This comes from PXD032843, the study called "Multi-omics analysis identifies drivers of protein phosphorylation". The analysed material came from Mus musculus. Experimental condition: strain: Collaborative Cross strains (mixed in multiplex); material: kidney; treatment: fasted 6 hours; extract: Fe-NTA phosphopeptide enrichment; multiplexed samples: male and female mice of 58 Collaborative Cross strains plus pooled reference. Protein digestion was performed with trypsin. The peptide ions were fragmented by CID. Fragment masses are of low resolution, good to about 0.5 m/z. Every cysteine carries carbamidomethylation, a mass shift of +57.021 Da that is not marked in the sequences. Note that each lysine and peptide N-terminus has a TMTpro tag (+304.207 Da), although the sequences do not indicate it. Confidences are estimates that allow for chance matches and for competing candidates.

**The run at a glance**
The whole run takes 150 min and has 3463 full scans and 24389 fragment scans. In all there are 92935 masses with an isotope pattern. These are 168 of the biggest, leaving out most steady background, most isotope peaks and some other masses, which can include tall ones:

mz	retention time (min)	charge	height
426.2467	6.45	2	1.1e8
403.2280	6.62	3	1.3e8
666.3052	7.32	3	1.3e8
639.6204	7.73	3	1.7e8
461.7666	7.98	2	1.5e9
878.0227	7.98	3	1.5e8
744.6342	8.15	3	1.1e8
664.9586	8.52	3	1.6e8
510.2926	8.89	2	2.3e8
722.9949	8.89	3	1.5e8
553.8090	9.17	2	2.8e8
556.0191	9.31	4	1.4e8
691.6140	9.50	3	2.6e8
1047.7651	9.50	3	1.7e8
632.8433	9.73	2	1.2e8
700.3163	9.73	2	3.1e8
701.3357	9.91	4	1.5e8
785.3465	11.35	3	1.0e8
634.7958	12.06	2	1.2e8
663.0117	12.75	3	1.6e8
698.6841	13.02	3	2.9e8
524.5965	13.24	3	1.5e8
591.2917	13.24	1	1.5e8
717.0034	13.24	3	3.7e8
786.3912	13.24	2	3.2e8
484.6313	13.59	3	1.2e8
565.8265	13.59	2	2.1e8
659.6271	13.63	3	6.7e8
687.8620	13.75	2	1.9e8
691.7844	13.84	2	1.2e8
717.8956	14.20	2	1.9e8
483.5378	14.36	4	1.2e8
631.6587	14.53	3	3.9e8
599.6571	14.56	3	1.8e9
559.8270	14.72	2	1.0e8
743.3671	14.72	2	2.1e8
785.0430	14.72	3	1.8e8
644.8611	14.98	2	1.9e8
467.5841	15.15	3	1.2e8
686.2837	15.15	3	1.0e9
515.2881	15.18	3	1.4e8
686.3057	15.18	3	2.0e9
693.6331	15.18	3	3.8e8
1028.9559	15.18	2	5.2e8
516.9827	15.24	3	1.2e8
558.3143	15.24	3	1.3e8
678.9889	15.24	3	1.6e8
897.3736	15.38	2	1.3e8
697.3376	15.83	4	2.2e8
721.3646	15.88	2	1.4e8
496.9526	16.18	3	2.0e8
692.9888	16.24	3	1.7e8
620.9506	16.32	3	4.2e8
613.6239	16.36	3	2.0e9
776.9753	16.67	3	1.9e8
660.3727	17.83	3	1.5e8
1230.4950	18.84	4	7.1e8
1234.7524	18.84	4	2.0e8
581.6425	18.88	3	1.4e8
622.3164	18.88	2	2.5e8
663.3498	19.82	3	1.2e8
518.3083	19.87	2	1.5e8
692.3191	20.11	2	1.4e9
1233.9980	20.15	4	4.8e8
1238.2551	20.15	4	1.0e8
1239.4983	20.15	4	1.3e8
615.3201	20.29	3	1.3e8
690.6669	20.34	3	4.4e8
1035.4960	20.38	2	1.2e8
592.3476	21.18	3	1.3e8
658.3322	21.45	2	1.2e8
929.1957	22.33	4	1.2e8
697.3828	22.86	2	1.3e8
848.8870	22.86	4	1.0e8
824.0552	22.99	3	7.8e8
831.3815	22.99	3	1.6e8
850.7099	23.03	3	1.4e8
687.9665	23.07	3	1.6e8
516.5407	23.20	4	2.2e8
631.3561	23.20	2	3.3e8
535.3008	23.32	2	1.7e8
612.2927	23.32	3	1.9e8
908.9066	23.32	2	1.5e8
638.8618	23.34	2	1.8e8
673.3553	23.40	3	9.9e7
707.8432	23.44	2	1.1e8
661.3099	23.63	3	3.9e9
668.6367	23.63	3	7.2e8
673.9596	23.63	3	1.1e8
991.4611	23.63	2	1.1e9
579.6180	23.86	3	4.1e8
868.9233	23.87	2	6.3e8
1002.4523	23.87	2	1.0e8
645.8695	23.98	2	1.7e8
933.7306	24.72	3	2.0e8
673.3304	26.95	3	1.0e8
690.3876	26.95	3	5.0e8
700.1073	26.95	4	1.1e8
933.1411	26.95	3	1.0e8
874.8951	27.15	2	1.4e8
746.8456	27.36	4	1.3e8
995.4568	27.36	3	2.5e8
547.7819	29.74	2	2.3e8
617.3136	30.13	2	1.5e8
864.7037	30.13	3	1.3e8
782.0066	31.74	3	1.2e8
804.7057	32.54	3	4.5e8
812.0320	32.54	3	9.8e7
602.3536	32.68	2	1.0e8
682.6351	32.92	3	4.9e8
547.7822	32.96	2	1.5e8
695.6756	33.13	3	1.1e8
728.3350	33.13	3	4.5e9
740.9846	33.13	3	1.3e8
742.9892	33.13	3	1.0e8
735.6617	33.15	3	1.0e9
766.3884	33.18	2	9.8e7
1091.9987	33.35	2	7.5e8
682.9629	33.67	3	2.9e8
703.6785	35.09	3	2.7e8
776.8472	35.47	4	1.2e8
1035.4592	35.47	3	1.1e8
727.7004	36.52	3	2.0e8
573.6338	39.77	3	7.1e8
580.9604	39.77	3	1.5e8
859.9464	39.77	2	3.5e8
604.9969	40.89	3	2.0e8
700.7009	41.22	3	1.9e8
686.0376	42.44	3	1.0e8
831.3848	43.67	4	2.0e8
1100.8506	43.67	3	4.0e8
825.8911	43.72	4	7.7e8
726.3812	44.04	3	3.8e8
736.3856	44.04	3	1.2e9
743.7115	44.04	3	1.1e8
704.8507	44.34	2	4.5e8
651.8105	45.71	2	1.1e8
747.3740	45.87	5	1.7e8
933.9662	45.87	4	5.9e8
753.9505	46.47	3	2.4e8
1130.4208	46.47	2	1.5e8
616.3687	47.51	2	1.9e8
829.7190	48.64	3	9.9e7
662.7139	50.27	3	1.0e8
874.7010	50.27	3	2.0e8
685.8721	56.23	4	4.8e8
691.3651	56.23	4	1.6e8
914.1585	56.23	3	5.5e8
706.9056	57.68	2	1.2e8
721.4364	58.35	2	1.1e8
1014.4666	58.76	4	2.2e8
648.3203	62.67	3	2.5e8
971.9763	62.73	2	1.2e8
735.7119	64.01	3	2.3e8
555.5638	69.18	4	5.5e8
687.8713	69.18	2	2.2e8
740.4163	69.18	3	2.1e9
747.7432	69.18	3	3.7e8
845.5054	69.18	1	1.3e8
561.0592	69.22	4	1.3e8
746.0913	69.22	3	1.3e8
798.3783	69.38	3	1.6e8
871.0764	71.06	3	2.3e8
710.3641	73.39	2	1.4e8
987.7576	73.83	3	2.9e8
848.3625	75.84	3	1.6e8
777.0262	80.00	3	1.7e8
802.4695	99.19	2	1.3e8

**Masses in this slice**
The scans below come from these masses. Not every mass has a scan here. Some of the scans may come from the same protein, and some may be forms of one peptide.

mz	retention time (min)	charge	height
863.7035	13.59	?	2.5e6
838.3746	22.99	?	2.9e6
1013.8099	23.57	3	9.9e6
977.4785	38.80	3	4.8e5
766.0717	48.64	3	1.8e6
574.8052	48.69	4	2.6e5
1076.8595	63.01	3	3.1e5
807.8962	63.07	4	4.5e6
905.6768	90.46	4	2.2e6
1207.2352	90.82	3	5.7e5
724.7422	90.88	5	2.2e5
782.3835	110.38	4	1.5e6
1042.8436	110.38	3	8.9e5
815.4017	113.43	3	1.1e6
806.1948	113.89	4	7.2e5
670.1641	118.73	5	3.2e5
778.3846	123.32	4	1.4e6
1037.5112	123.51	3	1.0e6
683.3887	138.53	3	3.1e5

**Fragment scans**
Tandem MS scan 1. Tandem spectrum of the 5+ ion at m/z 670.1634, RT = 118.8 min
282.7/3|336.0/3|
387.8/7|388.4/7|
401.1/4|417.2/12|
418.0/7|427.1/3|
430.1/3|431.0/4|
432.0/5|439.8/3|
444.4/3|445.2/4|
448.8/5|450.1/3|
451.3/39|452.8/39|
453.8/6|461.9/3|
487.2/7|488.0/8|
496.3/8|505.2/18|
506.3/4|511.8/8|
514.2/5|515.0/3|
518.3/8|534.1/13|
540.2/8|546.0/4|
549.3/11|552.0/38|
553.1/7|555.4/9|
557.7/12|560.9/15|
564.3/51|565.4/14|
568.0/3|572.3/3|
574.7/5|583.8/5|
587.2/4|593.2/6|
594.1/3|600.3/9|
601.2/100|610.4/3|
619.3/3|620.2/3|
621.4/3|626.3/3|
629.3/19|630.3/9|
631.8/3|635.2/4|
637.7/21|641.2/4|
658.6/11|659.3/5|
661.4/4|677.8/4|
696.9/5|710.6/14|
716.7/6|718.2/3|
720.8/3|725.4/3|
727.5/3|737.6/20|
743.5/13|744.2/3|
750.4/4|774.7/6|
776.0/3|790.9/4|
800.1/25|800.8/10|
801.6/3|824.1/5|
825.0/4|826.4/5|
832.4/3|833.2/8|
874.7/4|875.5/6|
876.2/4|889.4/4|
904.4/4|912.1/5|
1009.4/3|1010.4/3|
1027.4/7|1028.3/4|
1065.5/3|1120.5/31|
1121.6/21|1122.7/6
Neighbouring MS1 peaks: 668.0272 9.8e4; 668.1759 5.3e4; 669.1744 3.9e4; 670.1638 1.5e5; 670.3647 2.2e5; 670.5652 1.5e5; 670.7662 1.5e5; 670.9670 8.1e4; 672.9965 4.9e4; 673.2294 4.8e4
What it could be:
  TQLWASEPGT[Phospho]PPVPTSLPSQNPILK: likely
  TQLWASEPGTPPVPTS[Phospho]LPSQNPILK: unlikely
  TQLWASEPGTPPVPT[Phospho]SLPSQNPILK: unlikely
The site of the modification is ambiguous.
From: Serrate RNA effector molecule homolog (Srrt, Q99MR6)
Fragment ions for the leading candidate:
* 601.2 = y8(2+)
* 564.3 = y2
* 452.8 = b5(2+)
* 451.3 = y1
* 1120.5 = b7
* 800.1 = y12(2+)
* 1121.6 = b7 13C
* 629.3 = b3-18
* 560.9 = b7(2+)
* 565.4 = y2 13C
* 534.1 = b2
* 417.2 = b4(2+)
* 630.3 = b3-18 13C
* 833.2 = b4
* 904.4 = b5

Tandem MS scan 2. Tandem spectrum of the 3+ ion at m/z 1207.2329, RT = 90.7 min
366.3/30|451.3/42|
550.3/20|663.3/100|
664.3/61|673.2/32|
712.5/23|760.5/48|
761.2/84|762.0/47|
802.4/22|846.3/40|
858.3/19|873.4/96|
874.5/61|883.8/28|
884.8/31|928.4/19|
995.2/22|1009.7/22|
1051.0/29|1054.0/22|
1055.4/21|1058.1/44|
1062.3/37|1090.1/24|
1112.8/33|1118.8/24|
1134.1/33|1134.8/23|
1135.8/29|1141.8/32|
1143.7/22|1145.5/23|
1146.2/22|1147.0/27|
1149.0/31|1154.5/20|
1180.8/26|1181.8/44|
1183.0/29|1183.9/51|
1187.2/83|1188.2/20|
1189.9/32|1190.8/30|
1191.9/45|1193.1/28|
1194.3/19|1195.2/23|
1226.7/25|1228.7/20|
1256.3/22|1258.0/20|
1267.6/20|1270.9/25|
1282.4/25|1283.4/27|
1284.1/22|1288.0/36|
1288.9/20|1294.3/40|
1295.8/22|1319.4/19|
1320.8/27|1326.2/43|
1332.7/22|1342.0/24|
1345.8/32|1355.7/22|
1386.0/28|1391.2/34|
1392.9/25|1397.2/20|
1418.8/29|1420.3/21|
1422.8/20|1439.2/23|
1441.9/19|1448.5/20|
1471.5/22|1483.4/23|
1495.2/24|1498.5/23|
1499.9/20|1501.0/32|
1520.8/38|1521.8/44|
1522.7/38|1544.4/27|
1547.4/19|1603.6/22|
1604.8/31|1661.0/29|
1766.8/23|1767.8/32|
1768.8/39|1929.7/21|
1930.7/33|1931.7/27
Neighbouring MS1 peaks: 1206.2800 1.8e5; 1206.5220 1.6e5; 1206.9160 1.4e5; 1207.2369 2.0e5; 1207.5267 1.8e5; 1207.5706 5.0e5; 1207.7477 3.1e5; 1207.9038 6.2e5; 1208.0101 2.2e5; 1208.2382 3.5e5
What it could be:
  AEEPEQEEEDLYYGLPDS[Phospho]PGNPLPDK: probable
From: Barttin (Bsnd, Q8VIM4)
Fragment ions:
* 663.3 = y3
* 873.4 = y5
* 874.5 = y5 13C
* 1521.8 = y11 13C
* 451.3 = y1
* 846.3 = y13(2+)
* 1520.8 = y11
* 1141.8 = y8
* 1767.8 = b12 13C
* 1051.0 = b15(2+)
* 1090.1 = b16-18(2+)
* 1766.8 = b12
* 1603.6 = b11
* 1929.7 = b13
* 1267.6 = y20-98(2+)
* 1422.8 = b22(2+) or y11-98

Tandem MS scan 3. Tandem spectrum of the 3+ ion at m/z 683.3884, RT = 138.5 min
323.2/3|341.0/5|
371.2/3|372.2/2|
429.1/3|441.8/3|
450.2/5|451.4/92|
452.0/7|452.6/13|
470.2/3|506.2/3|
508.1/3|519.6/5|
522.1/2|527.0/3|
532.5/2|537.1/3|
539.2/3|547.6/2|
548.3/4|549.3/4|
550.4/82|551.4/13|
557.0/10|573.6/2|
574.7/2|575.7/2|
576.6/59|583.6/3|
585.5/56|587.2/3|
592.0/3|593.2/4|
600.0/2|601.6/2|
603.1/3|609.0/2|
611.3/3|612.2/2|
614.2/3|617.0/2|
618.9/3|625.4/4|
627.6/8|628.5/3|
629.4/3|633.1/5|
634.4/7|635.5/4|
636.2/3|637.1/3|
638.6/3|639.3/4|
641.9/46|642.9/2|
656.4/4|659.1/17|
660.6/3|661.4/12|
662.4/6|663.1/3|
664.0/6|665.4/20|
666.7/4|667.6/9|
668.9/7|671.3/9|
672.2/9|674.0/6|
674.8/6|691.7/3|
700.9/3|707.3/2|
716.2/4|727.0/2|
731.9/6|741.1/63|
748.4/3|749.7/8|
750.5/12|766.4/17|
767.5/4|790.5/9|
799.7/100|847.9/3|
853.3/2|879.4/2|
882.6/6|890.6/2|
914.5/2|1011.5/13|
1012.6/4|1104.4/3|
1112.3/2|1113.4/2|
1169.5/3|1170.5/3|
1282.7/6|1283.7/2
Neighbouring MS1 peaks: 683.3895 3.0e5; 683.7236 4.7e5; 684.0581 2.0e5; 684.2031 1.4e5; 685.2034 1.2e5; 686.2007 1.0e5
What it could be:
  ALS[Phospho]LLETGLSEVK: confident
From: Barttin (Bsnd, Q8VIM4)
Fragment ions:
* 799.7 = b12(2+)
* 451.4 = y1
* 550.4 = y2
* 741.1 = b11-18(2+)
* 576.6 = b8-18(2+)
* 585.5 = b8(2+)
* 641.9 = b9(2+)
* 766.4 = y4
* 551.4 = y2 13C
* 1011.5 = b6
* 661.4 = y3-18
* 557.0 = b7(2+)
* 671.3 = b4-98
* 790.5 = b12-18(2+)
* 749.7 = b11(2+)
* 882.6 = b5
* 1282.7 = b9
* 767.5 = y4 13C
* 656.4 = b3
* 1012.6 = b6 13C
* 748.4 = y4-18
* 1169.5 = b8
* 879.4 = y5
* 1283.7 = b9 13C

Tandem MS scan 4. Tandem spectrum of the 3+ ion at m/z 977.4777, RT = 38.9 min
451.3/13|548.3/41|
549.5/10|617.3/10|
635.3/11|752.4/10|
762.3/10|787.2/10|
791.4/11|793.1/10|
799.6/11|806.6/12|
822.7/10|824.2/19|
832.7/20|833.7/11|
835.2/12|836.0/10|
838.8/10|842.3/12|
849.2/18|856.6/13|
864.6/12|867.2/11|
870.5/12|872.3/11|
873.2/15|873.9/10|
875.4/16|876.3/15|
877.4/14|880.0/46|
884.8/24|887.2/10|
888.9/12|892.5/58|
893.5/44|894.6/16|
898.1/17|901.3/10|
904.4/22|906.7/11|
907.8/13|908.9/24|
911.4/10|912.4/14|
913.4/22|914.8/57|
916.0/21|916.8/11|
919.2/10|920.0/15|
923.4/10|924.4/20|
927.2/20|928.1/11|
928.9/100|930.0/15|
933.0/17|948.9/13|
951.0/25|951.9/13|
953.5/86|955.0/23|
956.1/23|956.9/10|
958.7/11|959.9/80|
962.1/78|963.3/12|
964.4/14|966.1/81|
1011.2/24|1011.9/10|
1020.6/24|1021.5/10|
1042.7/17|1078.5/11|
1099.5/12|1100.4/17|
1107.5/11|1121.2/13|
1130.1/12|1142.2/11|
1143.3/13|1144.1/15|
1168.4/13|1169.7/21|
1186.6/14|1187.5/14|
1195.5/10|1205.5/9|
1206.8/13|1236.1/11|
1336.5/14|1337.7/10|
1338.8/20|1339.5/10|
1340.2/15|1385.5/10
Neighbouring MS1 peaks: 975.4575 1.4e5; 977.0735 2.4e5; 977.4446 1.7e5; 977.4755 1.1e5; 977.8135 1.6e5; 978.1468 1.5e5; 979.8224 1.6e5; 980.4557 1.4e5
What it could be:
  EGASLLSHSPGTS[Phospho]SQSQPCSPK: unlikely
  EGASLLSHSPGTSS[Phospho]QSQPCSPK: unlikely
  EGASLLSHSPGT[Phospho]SSQSQPCSPK: unlikely
The site of the modification is ambiguous.
From: mRNA (2'-O-methyladenosine-N(6)-)-methyltransferase (Pcif1, P59114)
Fragment ions for the leading candidate:
* 892.5 = y5
* 548.3 = y2
* 1020.6 = y6
* 956.1 = b16(2+)
* 873.2 = y13(2+)
* 912.4 = b15(2+)
* 1186.6 = b9
* 451.3 = y1
* 1143.3 = b20-98(2+)
* 1099.5 = b8 or b19-98(2+)
* 1107.5 = y7
* 799.6 = b14-98(2+)
* 635.3 = y3
* 762.3 = b5
* 549.5 = y2 13C
* 1021.5 = y6 13C

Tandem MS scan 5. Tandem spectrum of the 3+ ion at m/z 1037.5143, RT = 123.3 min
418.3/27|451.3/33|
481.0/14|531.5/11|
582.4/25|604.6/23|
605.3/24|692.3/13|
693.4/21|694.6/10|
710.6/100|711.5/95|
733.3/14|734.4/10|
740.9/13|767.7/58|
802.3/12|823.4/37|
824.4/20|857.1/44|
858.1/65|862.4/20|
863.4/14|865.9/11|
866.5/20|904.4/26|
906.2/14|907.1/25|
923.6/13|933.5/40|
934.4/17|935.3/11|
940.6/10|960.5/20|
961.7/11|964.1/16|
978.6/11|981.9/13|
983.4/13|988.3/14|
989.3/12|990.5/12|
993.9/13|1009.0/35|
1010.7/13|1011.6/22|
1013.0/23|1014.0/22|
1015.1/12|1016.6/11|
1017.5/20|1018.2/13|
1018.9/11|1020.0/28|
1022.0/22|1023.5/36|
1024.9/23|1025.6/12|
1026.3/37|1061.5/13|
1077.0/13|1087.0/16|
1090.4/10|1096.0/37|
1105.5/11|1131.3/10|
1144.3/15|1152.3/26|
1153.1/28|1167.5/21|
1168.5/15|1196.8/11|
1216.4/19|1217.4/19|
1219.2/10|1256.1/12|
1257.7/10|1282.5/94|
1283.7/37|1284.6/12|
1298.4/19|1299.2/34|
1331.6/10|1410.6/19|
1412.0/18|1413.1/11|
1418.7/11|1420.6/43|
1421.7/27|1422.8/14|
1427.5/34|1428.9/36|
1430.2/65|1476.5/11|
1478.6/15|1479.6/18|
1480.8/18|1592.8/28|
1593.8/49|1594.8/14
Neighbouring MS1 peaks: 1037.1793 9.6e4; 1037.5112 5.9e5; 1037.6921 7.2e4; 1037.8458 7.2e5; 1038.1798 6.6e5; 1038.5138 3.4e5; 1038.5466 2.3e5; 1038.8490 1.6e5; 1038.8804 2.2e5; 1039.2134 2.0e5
What it could be:
  LWEEAAYDQS[Phospho]LPDFTHIQMK: confident
From: Barttin (Bsnd, Q8VIM4)
Fragment ions:
* 710.6 = y3
* 1282.5 = b8
* 767.7 = y10(2+)
* 1420.6 = y9
* 933.5 = b5
* 1096.0 = b16-98(2+)
* 823.4 = y4
* 451.3 = y1
* 1592.8 = b11-98
* 1421.7 = y9 13C
* 418.3 = b1
* 1152.3 = b17-98(2+)
* 582.4 = y2
* 1167.5 = b7
* 693.4 = y3-17
* 824.4 = y4 13C
* 960.5 = y5
* 862.4 = b4
* 1410.6 = b9
* 934.4 = b5 13C
* 1168.5 = b7 13C
* 863.4 = b4 13C
* 733.3 = b3
* 1061.5 = y6
* 923.6 = y13-98(2+)
* 1025.6 = b14(2+)
* 531.5 = y6(2+)
* 961.7 = y5 13C
* 694.6 = y3-17 13C

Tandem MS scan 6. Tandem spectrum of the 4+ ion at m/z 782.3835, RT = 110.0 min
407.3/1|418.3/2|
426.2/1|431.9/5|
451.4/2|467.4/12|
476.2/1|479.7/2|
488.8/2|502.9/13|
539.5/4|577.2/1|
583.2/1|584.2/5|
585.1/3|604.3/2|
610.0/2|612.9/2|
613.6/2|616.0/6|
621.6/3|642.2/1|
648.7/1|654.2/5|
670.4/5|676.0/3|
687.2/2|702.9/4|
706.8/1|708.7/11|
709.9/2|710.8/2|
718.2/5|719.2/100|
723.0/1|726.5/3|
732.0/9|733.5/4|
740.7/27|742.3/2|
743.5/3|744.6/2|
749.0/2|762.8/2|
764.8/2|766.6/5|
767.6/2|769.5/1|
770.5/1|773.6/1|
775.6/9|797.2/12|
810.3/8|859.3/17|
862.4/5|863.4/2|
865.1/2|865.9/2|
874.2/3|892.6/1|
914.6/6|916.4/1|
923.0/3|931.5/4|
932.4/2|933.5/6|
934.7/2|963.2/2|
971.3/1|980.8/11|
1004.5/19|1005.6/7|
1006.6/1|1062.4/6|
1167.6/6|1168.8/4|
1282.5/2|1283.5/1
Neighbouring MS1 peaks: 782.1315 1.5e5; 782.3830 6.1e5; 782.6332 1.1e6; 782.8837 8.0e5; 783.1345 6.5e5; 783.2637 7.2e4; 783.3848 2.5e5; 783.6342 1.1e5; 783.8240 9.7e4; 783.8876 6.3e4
Compared with scan 5, the neutral mass is about 15.98 Da heavier. Shared peaks include scan 5's b3, b4, b5 and b7. Shifted by that mass, divided by the ion's charge: that scan's y3 to 726.5, y10(2+) to 775.6.
What it could be:
  LWEEAAYDQS[Phospho]LPDFTHIQM[Oxidation]K: confident
From: Barttin (Bsnd, Q8VIM4)
Fragment ions:
* 719.2 = y9(2+)
* 740.7 = b10-98(2+)
* 1004.5 = b6
* 859.3 = y11(2+)
* 502.9 = b6(2+)
* 467.4 = b5(2+)
* 797.2 = b11-98(2+)
* 980.8 = y13(2+)
* 708.7 = y14(3+)
* 732.0 = y15(3+)
* 775.6 = y10(2+)
* 1005.6 = b6 13C
* 933.5 = b5
* 1167.6 = b7
* 670.4 = y8(2+)
* 862.4 = b4
* 733.5 = b3
* 931.5 = y13-98(2+)
* 923.0 = y12(2+)
* 874.2 = y12-98(2+)
* 726.5 = y3
* 604.3 = b2
* 863.4 = b4 13C

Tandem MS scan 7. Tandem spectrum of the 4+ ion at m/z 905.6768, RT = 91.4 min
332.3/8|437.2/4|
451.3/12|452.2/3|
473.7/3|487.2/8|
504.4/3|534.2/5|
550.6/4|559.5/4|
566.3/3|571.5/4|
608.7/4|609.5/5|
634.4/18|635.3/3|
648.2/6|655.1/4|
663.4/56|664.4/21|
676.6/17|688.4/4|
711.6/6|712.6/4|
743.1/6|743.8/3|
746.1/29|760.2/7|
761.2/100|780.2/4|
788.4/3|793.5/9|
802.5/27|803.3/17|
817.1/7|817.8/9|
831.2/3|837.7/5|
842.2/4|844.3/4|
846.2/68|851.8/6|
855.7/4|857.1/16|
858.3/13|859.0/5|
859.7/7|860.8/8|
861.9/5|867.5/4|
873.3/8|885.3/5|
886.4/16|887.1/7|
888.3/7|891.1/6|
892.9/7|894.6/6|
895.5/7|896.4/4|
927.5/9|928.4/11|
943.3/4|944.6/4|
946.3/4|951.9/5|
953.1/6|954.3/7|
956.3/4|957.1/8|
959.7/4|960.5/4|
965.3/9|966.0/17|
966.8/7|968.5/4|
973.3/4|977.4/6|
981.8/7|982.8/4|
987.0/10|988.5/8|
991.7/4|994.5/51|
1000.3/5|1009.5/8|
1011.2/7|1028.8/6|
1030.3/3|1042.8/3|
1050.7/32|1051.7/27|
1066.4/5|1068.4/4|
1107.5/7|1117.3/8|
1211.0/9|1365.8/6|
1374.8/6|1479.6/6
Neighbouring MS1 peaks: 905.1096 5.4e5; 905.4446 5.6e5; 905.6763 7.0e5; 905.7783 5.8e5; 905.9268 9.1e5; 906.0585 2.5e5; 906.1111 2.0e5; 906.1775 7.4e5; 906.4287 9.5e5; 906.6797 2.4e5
The same neutral mass as scan 2, in a different charge state. The peaks in common include that scan's b15(2+), y1, y3 and y13(2+).
What it could be:
  AEEPEQEEEDLYYGLPDS[Phospho]PGNPLPDK: confident
From: Barttin (Bsnd, Q8VIM4)
Fragment ions:
* 761.2 = y11(2+)
* 846.2 = y13(2+)
* 663.4 = y3
* 1050.7 = b15(2+)
* 746.1 = b10(2+)
* 802.5 = b11(2+)
* 664.4 = y3 13C
* 634.4 = b3
* 451.3 = y1
* 965.3 = b13(2+)
* 927.5 = y14(2+)
* 817.8 = y12(2+)
* 988.5 = b6
* 487.2 = b2-18
* 566.3 = y2
* 452.2 = y1 13C
* 635.3 = b3 13C

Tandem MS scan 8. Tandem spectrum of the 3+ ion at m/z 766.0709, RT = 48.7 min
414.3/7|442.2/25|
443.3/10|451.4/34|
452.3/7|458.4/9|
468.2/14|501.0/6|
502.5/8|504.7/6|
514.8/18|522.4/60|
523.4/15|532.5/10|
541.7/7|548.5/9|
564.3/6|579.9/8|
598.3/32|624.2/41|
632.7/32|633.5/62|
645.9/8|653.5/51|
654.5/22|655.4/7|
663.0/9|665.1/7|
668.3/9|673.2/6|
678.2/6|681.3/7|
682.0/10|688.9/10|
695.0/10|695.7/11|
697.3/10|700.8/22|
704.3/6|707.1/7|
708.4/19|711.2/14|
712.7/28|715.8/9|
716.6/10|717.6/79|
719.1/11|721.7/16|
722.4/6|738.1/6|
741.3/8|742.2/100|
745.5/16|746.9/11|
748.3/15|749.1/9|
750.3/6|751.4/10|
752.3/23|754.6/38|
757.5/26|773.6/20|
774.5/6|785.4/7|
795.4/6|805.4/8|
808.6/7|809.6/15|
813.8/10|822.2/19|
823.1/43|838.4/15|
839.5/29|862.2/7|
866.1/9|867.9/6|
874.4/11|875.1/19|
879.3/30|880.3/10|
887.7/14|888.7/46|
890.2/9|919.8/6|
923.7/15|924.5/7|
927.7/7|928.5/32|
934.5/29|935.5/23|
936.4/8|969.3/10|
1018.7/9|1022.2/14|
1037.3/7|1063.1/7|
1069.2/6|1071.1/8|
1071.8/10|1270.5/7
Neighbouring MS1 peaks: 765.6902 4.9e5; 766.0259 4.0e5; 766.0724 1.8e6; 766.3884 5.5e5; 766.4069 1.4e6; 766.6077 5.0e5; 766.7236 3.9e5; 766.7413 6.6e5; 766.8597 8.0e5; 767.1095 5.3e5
What it could be:
  HPPGSSITNS[Phospho]PALMAK: probable
From: DENN domain-containing protein 4C (Dennd4c, A6H8H2)
Fragment ions:
* 522.4 = y2
* 653.5 = y3
* 451.4 = y1
* 598.3 = b9(2+)
* 632.7 = b10-98(2+)
* 934.5 = y6
* 442.2 = b1
* 654.5 = y3 13C
* 773.6 = b13-98(2+)
* 523.4 = y2 13C
* 923.7 = b15(2+)
* 682.0 = b10(2+)
* 443.3 = b1 13C
* 681.3 = b11-98(2+)
* 414.3 = a1
* 452.3 = y1 13C

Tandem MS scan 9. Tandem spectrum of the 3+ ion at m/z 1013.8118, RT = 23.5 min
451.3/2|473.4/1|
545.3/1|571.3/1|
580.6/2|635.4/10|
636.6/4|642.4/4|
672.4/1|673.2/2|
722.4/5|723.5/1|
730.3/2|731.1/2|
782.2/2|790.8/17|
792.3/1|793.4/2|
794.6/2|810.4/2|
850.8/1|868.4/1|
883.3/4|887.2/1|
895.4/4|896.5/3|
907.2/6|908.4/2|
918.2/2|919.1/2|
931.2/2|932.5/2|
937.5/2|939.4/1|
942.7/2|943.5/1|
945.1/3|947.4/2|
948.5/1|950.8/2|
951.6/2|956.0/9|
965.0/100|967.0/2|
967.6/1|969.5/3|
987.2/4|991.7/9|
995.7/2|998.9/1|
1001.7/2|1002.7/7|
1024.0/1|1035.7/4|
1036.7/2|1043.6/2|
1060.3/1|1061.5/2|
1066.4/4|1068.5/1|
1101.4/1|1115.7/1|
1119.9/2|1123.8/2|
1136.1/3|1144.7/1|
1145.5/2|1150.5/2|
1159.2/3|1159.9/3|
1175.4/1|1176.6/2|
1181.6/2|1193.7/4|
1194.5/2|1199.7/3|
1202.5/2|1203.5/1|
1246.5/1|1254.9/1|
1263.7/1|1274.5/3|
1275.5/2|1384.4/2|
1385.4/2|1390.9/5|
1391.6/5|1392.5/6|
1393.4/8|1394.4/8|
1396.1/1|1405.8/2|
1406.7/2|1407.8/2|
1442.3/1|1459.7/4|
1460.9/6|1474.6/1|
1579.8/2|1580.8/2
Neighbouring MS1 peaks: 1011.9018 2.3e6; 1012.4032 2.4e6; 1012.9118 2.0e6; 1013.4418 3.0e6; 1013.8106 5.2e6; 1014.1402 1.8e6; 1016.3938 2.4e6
What it could be: no confident match

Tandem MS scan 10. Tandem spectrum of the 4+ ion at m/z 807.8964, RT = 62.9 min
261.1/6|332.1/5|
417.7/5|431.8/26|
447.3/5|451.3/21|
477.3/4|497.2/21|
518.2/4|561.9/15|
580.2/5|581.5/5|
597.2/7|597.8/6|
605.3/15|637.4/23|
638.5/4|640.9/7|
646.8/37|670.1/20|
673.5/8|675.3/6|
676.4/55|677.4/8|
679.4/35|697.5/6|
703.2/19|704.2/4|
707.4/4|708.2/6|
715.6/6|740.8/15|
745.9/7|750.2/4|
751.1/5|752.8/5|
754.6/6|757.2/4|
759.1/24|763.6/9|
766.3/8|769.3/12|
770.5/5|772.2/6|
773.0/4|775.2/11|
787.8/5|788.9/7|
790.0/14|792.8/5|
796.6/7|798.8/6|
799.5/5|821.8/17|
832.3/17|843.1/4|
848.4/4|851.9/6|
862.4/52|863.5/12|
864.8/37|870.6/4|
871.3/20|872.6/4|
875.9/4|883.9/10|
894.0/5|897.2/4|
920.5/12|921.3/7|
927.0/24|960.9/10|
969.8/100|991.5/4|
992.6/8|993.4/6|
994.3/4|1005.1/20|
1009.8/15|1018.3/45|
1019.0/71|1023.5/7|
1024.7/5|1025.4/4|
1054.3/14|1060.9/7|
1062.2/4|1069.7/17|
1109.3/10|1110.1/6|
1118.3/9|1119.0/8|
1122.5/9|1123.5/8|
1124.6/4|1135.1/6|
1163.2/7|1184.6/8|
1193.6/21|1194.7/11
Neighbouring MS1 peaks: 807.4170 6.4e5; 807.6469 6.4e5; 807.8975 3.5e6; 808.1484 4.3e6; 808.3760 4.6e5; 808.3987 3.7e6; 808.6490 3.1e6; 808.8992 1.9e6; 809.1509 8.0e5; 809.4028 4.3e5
What it could be:
  TAQAWMEAPVVVHRGS[Phospho]DENEGEK: confident
From: Barttin (Bsnd, Q8VIM4)
Fragment ions:
* 969.8 = b15(2+) or y14(2+)
* 676.4 = b4
* 862.4 = b5
* 1018.3 = y15(2+)
* 864.8 = b20(3+)
* 679.4 = y15(3+)
* 927.0 = b22(3+)
* 637.4 = y3
* 451.3 = y1
* 1193.6 = b8 or y8-98
* 871.3 = y12(2+) or y13-98(2+)
* 1005.1 = y16-98(2+)
* 703.2 = y16(3+)
* 1069.7 = y17-98(2+)
* 561.9 = b7(2+)
* 740.8 = b17(3+)
* 605.3 = b3
* 1054.3 = y16(2+)
* 790.0 = y18(3+)
* 863.5 = b5 13C
* 920.5 = y13(2+)
* 883.9 = b21(3+)
* 1122.5 = b7
* 677.4 = b4 13C
* 766.3 = y4
* 1123.5 = b7 13C
* 1135.1 = y18-98(2+)
* 477.3 = b2
* 991.5 = y6-18
* 638.5 = y3 13C

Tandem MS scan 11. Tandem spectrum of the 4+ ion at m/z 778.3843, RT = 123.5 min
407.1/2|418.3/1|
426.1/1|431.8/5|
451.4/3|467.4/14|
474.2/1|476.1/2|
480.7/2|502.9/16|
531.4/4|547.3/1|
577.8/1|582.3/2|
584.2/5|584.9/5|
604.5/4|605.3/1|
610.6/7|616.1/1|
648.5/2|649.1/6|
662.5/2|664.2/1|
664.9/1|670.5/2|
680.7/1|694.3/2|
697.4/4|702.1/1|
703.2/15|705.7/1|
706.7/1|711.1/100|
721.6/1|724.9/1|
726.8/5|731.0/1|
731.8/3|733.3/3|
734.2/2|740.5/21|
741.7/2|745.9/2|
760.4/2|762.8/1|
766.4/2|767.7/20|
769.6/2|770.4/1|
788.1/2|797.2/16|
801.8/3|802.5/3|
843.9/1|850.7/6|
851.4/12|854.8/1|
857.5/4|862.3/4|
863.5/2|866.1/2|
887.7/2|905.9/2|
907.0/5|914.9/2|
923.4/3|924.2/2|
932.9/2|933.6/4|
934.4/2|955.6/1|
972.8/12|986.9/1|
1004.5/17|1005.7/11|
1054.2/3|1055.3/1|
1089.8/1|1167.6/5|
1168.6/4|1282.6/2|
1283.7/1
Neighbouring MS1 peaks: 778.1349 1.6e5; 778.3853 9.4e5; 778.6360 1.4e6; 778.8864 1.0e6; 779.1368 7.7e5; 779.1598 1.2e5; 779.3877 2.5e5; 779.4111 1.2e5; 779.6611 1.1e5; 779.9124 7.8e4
The same neutral mass as scan 5, in a different charge state and at about the same time. The peaks in common include that scan's b3, b4, b5, b7, b8, y1, y6(2+) and y10(2+).
What it could be:
  LWEEAAYDQS[Phospho]LPDFTHIQMK: confident
From: Barttin (Bsnd, Q8VIM4)
Fragment ions:
* 711.1 = y9(2+)
* 740.5 = b10-98(2+)
* 767.7 = y10(2+)
* 1004.5 = b6
* 797.2 = b11-98(2+)
* 502.9 = b6(2+)
* 703.2 = y14(3+)
* 467.4 = b5(2+)
* 972.8 = y13(2+)
* 851.4 = y11(2+)
* 1005.7 = b6 13C
* 1167.6 = b7
* 531.4 = y6(2+)
* 604.5 = b2
* 1168.6 = b7 13C
* 933.6 = b5
* 862.3 = b4
* 1054.2 = y14(2+)
* 733.3 = b3
* 923.4 = y13-98(2+)
* 451.4 = y1
* 914.9 = y12(2+)
* 1282.6 = b8
* 863.5 = b4 13C
* 934.4 = b5 13C
* 734.2 = b3 13C
* 1283.7 = b8 13C
* 605.3 = b2 13C

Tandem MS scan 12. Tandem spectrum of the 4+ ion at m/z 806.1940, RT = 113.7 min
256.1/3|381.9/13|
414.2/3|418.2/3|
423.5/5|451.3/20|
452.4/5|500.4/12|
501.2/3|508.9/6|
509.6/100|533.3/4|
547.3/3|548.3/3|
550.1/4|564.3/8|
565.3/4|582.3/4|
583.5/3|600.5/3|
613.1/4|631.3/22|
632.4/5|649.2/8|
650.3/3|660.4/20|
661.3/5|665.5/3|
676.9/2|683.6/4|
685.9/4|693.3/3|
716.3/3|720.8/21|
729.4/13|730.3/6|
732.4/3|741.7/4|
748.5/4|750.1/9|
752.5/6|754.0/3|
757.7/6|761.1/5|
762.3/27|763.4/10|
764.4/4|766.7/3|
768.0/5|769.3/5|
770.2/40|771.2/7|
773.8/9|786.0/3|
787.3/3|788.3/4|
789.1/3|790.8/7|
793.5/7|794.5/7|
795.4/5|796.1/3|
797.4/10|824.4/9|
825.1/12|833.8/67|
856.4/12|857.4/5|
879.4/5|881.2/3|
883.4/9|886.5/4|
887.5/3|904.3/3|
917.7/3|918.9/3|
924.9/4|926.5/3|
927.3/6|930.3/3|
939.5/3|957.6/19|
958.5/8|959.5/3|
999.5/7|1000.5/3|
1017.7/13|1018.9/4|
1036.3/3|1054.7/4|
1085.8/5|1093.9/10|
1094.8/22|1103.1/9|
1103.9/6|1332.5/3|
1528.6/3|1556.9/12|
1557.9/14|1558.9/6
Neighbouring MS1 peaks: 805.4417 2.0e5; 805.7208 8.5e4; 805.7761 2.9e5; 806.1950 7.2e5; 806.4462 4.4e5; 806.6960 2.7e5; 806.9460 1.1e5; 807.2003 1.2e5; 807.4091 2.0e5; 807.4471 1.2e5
What it could be:
  IEIPVTPTSQSVPSS[Phospho]PSIPGTPTLK: possible
  IEIPVTPTSQSVPSSPS[Phospho]IPGTPTLK: unlikely
  IEIPVTPTSQSVPS[Phospho]SPSIPGTPTLK: unlikely
The site of the modification is ambiguous.
From: mRNA (2'-O-methyladenosine-N(6)-)-methyltransferase (Pcif1, P59114)
Fragment ions for the leading candidate:
* 509.6 = y7(2+)
* 833.8 = y13(2+)
* 770.2 = b12-18(2+)
* 451.3 = y1
* 660.4 = b3
* 957.6 = b6
* 1557.9 = b12 13C
* 1017.7 = y7
* 381.9 = y4(2+)
* 729.4 = b11(2+) or a4
* 856.4 = b5
* 1556.9 = b12
* 824.4 = y13-18(2+)
* 883.4 = y14(2+)
* 958.5 = b6 13C
* 564.3 = y2
* 857.4 = b5 13C
* 661.3 = b3 13C
* 452.4 = y1 13C
* 1054.7 = b7
* 926.5 = y15(2+)
* 665.5 = y3
* 547.3 = b2
* 418.2 = b1

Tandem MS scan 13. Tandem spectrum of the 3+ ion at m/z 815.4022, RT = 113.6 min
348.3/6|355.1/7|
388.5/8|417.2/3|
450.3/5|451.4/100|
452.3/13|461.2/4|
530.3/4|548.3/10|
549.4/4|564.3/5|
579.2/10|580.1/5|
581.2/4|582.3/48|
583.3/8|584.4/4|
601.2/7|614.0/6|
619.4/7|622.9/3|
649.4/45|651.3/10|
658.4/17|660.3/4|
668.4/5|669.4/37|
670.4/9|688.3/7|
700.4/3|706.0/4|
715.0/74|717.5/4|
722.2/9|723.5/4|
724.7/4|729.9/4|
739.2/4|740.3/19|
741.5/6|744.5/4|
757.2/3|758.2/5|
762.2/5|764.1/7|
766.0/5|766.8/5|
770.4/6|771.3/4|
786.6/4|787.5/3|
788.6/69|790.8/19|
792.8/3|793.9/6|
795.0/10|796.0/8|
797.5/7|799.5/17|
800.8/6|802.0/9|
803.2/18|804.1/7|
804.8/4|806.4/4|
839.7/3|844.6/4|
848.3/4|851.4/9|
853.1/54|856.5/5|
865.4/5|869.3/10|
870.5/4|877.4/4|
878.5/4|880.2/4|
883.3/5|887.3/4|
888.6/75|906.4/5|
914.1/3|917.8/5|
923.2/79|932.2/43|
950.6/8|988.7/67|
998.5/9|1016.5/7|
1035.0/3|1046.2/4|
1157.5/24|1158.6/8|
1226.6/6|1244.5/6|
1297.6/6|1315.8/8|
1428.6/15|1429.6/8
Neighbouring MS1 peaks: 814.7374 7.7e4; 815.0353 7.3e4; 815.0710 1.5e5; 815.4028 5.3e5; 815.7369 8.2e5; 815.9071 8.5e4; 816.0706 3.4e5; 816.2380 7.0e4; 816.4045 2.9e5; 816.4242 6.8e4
What it could be:
  AQS[Phospho]EEDLSALFEASMK: confident
From: Hydroxyacid-oxoacid transhydrogenase, mitochondrial (Adhfe1, Q8R0N6)
Fragment ions:
* 451.4 = y1
* 923.2 = b14-18(2+)
* 888.6 = b13(2+)
* 715.0 = b10(2+)
* 788.6 = b11(2+)
* 988.7 = b15-18(2+)
* 853.1 = b12(2+)
* 582.3 = y2
* 649.4 = b9-18(2+)
* 932.2 = b14(2+)
* 669.4 = y3
* 1157.5 = b7
* 740.3 = y4
* 658.4 = b9(2+)
* 1428.6 = b10
* 452.3 = y1 13C
* 869.3 = y5
* 651.3 = y3-18
* 998.5 = y6-18
* 670.4 = y3 13C
* 851.4 = y5-18
* 1158.6 = b7 13C
* 1429.6 = b10 13C
* 583.3 = y2 13C
* 1016.5 = y6
* 348.3 = a1
* 1297.6 = b9-18
* 741.5 = y4 13C
* 1244.5 = b8
* 564.3 = y2-18
* 870.5 = y5 13C
* 1035.0 = y15(2+)

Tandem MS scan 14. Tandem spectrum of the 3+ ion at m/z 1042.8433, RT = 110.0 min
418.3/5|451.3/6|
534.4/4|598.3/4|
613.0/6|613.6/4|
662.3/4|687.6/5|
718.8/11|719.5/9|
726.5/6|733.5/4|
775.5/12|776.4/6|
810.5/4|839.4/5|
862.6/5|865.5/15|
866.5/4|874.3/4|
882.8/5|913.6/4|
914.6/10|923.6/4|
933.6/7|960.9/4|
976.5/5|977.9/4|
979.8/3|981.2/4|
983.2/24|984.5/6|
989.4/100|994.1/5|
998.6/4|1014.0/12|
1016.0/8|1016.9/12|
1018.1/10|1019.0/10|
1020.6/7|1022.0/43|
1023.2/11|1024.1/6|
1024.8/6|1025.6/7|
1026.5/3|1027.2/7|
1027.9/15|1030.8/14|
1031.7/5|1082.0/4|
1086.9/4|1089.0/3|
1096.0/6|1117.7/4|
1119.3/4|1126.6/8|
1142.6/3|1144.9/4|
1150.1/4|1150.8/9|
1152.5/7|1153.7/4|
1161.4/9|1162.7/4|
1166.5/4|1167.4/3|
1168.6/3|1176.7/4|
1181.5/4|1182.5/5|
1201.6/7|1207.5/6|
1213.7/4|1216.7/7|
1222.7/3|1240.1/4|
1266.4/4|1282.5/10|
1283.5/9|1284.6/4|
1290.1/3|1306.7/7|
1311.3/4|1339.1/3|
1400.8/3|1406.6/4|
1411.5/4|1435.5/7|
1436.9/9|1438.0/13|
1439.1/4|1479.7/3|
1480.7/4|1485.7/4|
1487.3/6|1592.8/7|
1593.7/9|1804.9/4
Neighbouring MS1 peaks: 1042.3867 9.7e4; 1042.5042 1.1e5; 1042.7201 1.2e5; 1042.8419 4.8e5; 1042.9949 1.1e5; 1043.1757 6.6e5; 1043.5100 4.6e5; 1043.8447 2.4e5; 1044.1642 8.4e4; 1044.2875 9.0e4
Same neutral mass as scan 6, at another charge and at about the same time. Recurring here: that scan's b3, b4, b5, y3, y9(2+) and y10(2+).
What it could be:
  LWEEAAYDQS[Phospho]LPDFTHIQM[Oxidation]K: confident
From: Barttin (Bsnd, Q8VIM4)
Fragment ions:
* 775.5 = y10(2+)
* 1016.9 = b14-18(2+) or b14-17(2+)
* 718.8 = y9(2+)
* 1282.5 = b8
* 1283.5 = b8 13C
* 1436.9 = y9
* 1593.7 = b11-98 13C
* 933.6 = b5
* 1592.8 = b11-98
* 1027.2 = b15-98(2+)
* 451.3 = y1
* 726.5 = y3
* 862.6 = b4
* 839.4 = y4
* 418.3 = b1
* 598.3 = y2
* 733.5 = b3
* 1804.9 = b13-98
* 1479.7 = b10-98

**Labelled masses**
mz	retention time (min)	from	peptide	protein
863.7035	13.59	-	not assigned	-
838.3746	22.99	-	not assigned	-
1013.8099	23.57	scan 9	not assigned	-
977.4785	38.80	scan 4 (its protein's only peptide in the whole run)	EGASLLSHSPGTS[Phospho]SQSQPCSPK (site uncertain)	Pcif1 (rests on one peptide)
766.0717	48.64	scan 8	HPPGSSITNS[Phospho]PALMAK	Dennd4c
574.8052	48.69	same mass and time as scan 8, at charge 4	HPPGSSITNS[Phospho]PALMAK	Dennd4c
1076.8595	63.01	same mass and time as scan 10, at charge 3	TAQAWMEAPVVVHRGS[Phospho]DENEGEK	Bsnd
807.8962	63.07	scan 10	TAQAWMEAPVVVHRGS[Phospho]DENEGEK	Bsnd
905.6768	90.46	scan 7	AEEPEQEEEDLYYGLPDS[Phospho]PGNPLPDK	Bsnd
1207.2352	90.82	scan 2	AEEPEQEEEDLYYGLPDS[Phospho]PGNPLPDK	Bsnd
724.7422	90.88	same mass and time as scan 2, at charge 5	AEEPEQEEEDLYYGLPDS[Phospho]PGNPLPDK	Bsnd
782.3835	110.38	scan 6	LWEEAAYDQS[Phospho]LPDFTHIQM[Oxidation]K	Bsnd
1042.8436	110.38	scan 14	LWEEAAYDQS[Phospho]LPDFTHIQM[Oxidation]K	Bsnd
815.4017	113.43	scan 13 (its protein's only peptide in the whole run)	AQS[Phospho]EEDLSALFEASMK	Adhfe1 (rests on one peptide)
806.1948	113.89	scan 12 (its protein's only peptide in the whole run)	IEIPVTPTSQSVPSS[Phospho]PSIPGTPTLK (site uncertain)	Pcif1 (rests on one peptide)
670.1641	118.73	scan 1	TQLWASEPGT[Phospho]PPVPTSLPSQNPILK (site uncertain)	Srrt
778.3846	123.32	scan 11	LWEEAAYDQS[Phospho]LPDFTHIQMK	Bsnd
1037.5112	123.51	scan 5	LWEEAAYDQS[Phospho]LPDFTHIQMK	Bsnd
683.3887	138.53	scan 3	ALS[Phospho]LLETGLSEVK	Bsnd

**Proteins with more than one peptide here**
- Scans 2, 3, 5, 6, 7, 10, 11 and 14: 4 peptides of Barttin (Bsnd, Q8VIM4). These scans cover residues 77-89, 98-117, 147-169 and 272-297 of its 307 residues.
- Scans 4 and 12: 2 peptides of mRNA (2'-O-methyladenosine-N(6)-)-methyltransferase (Pcif1, P59114). These scans cover residues 11-32 and 130-154 of its 706 residues.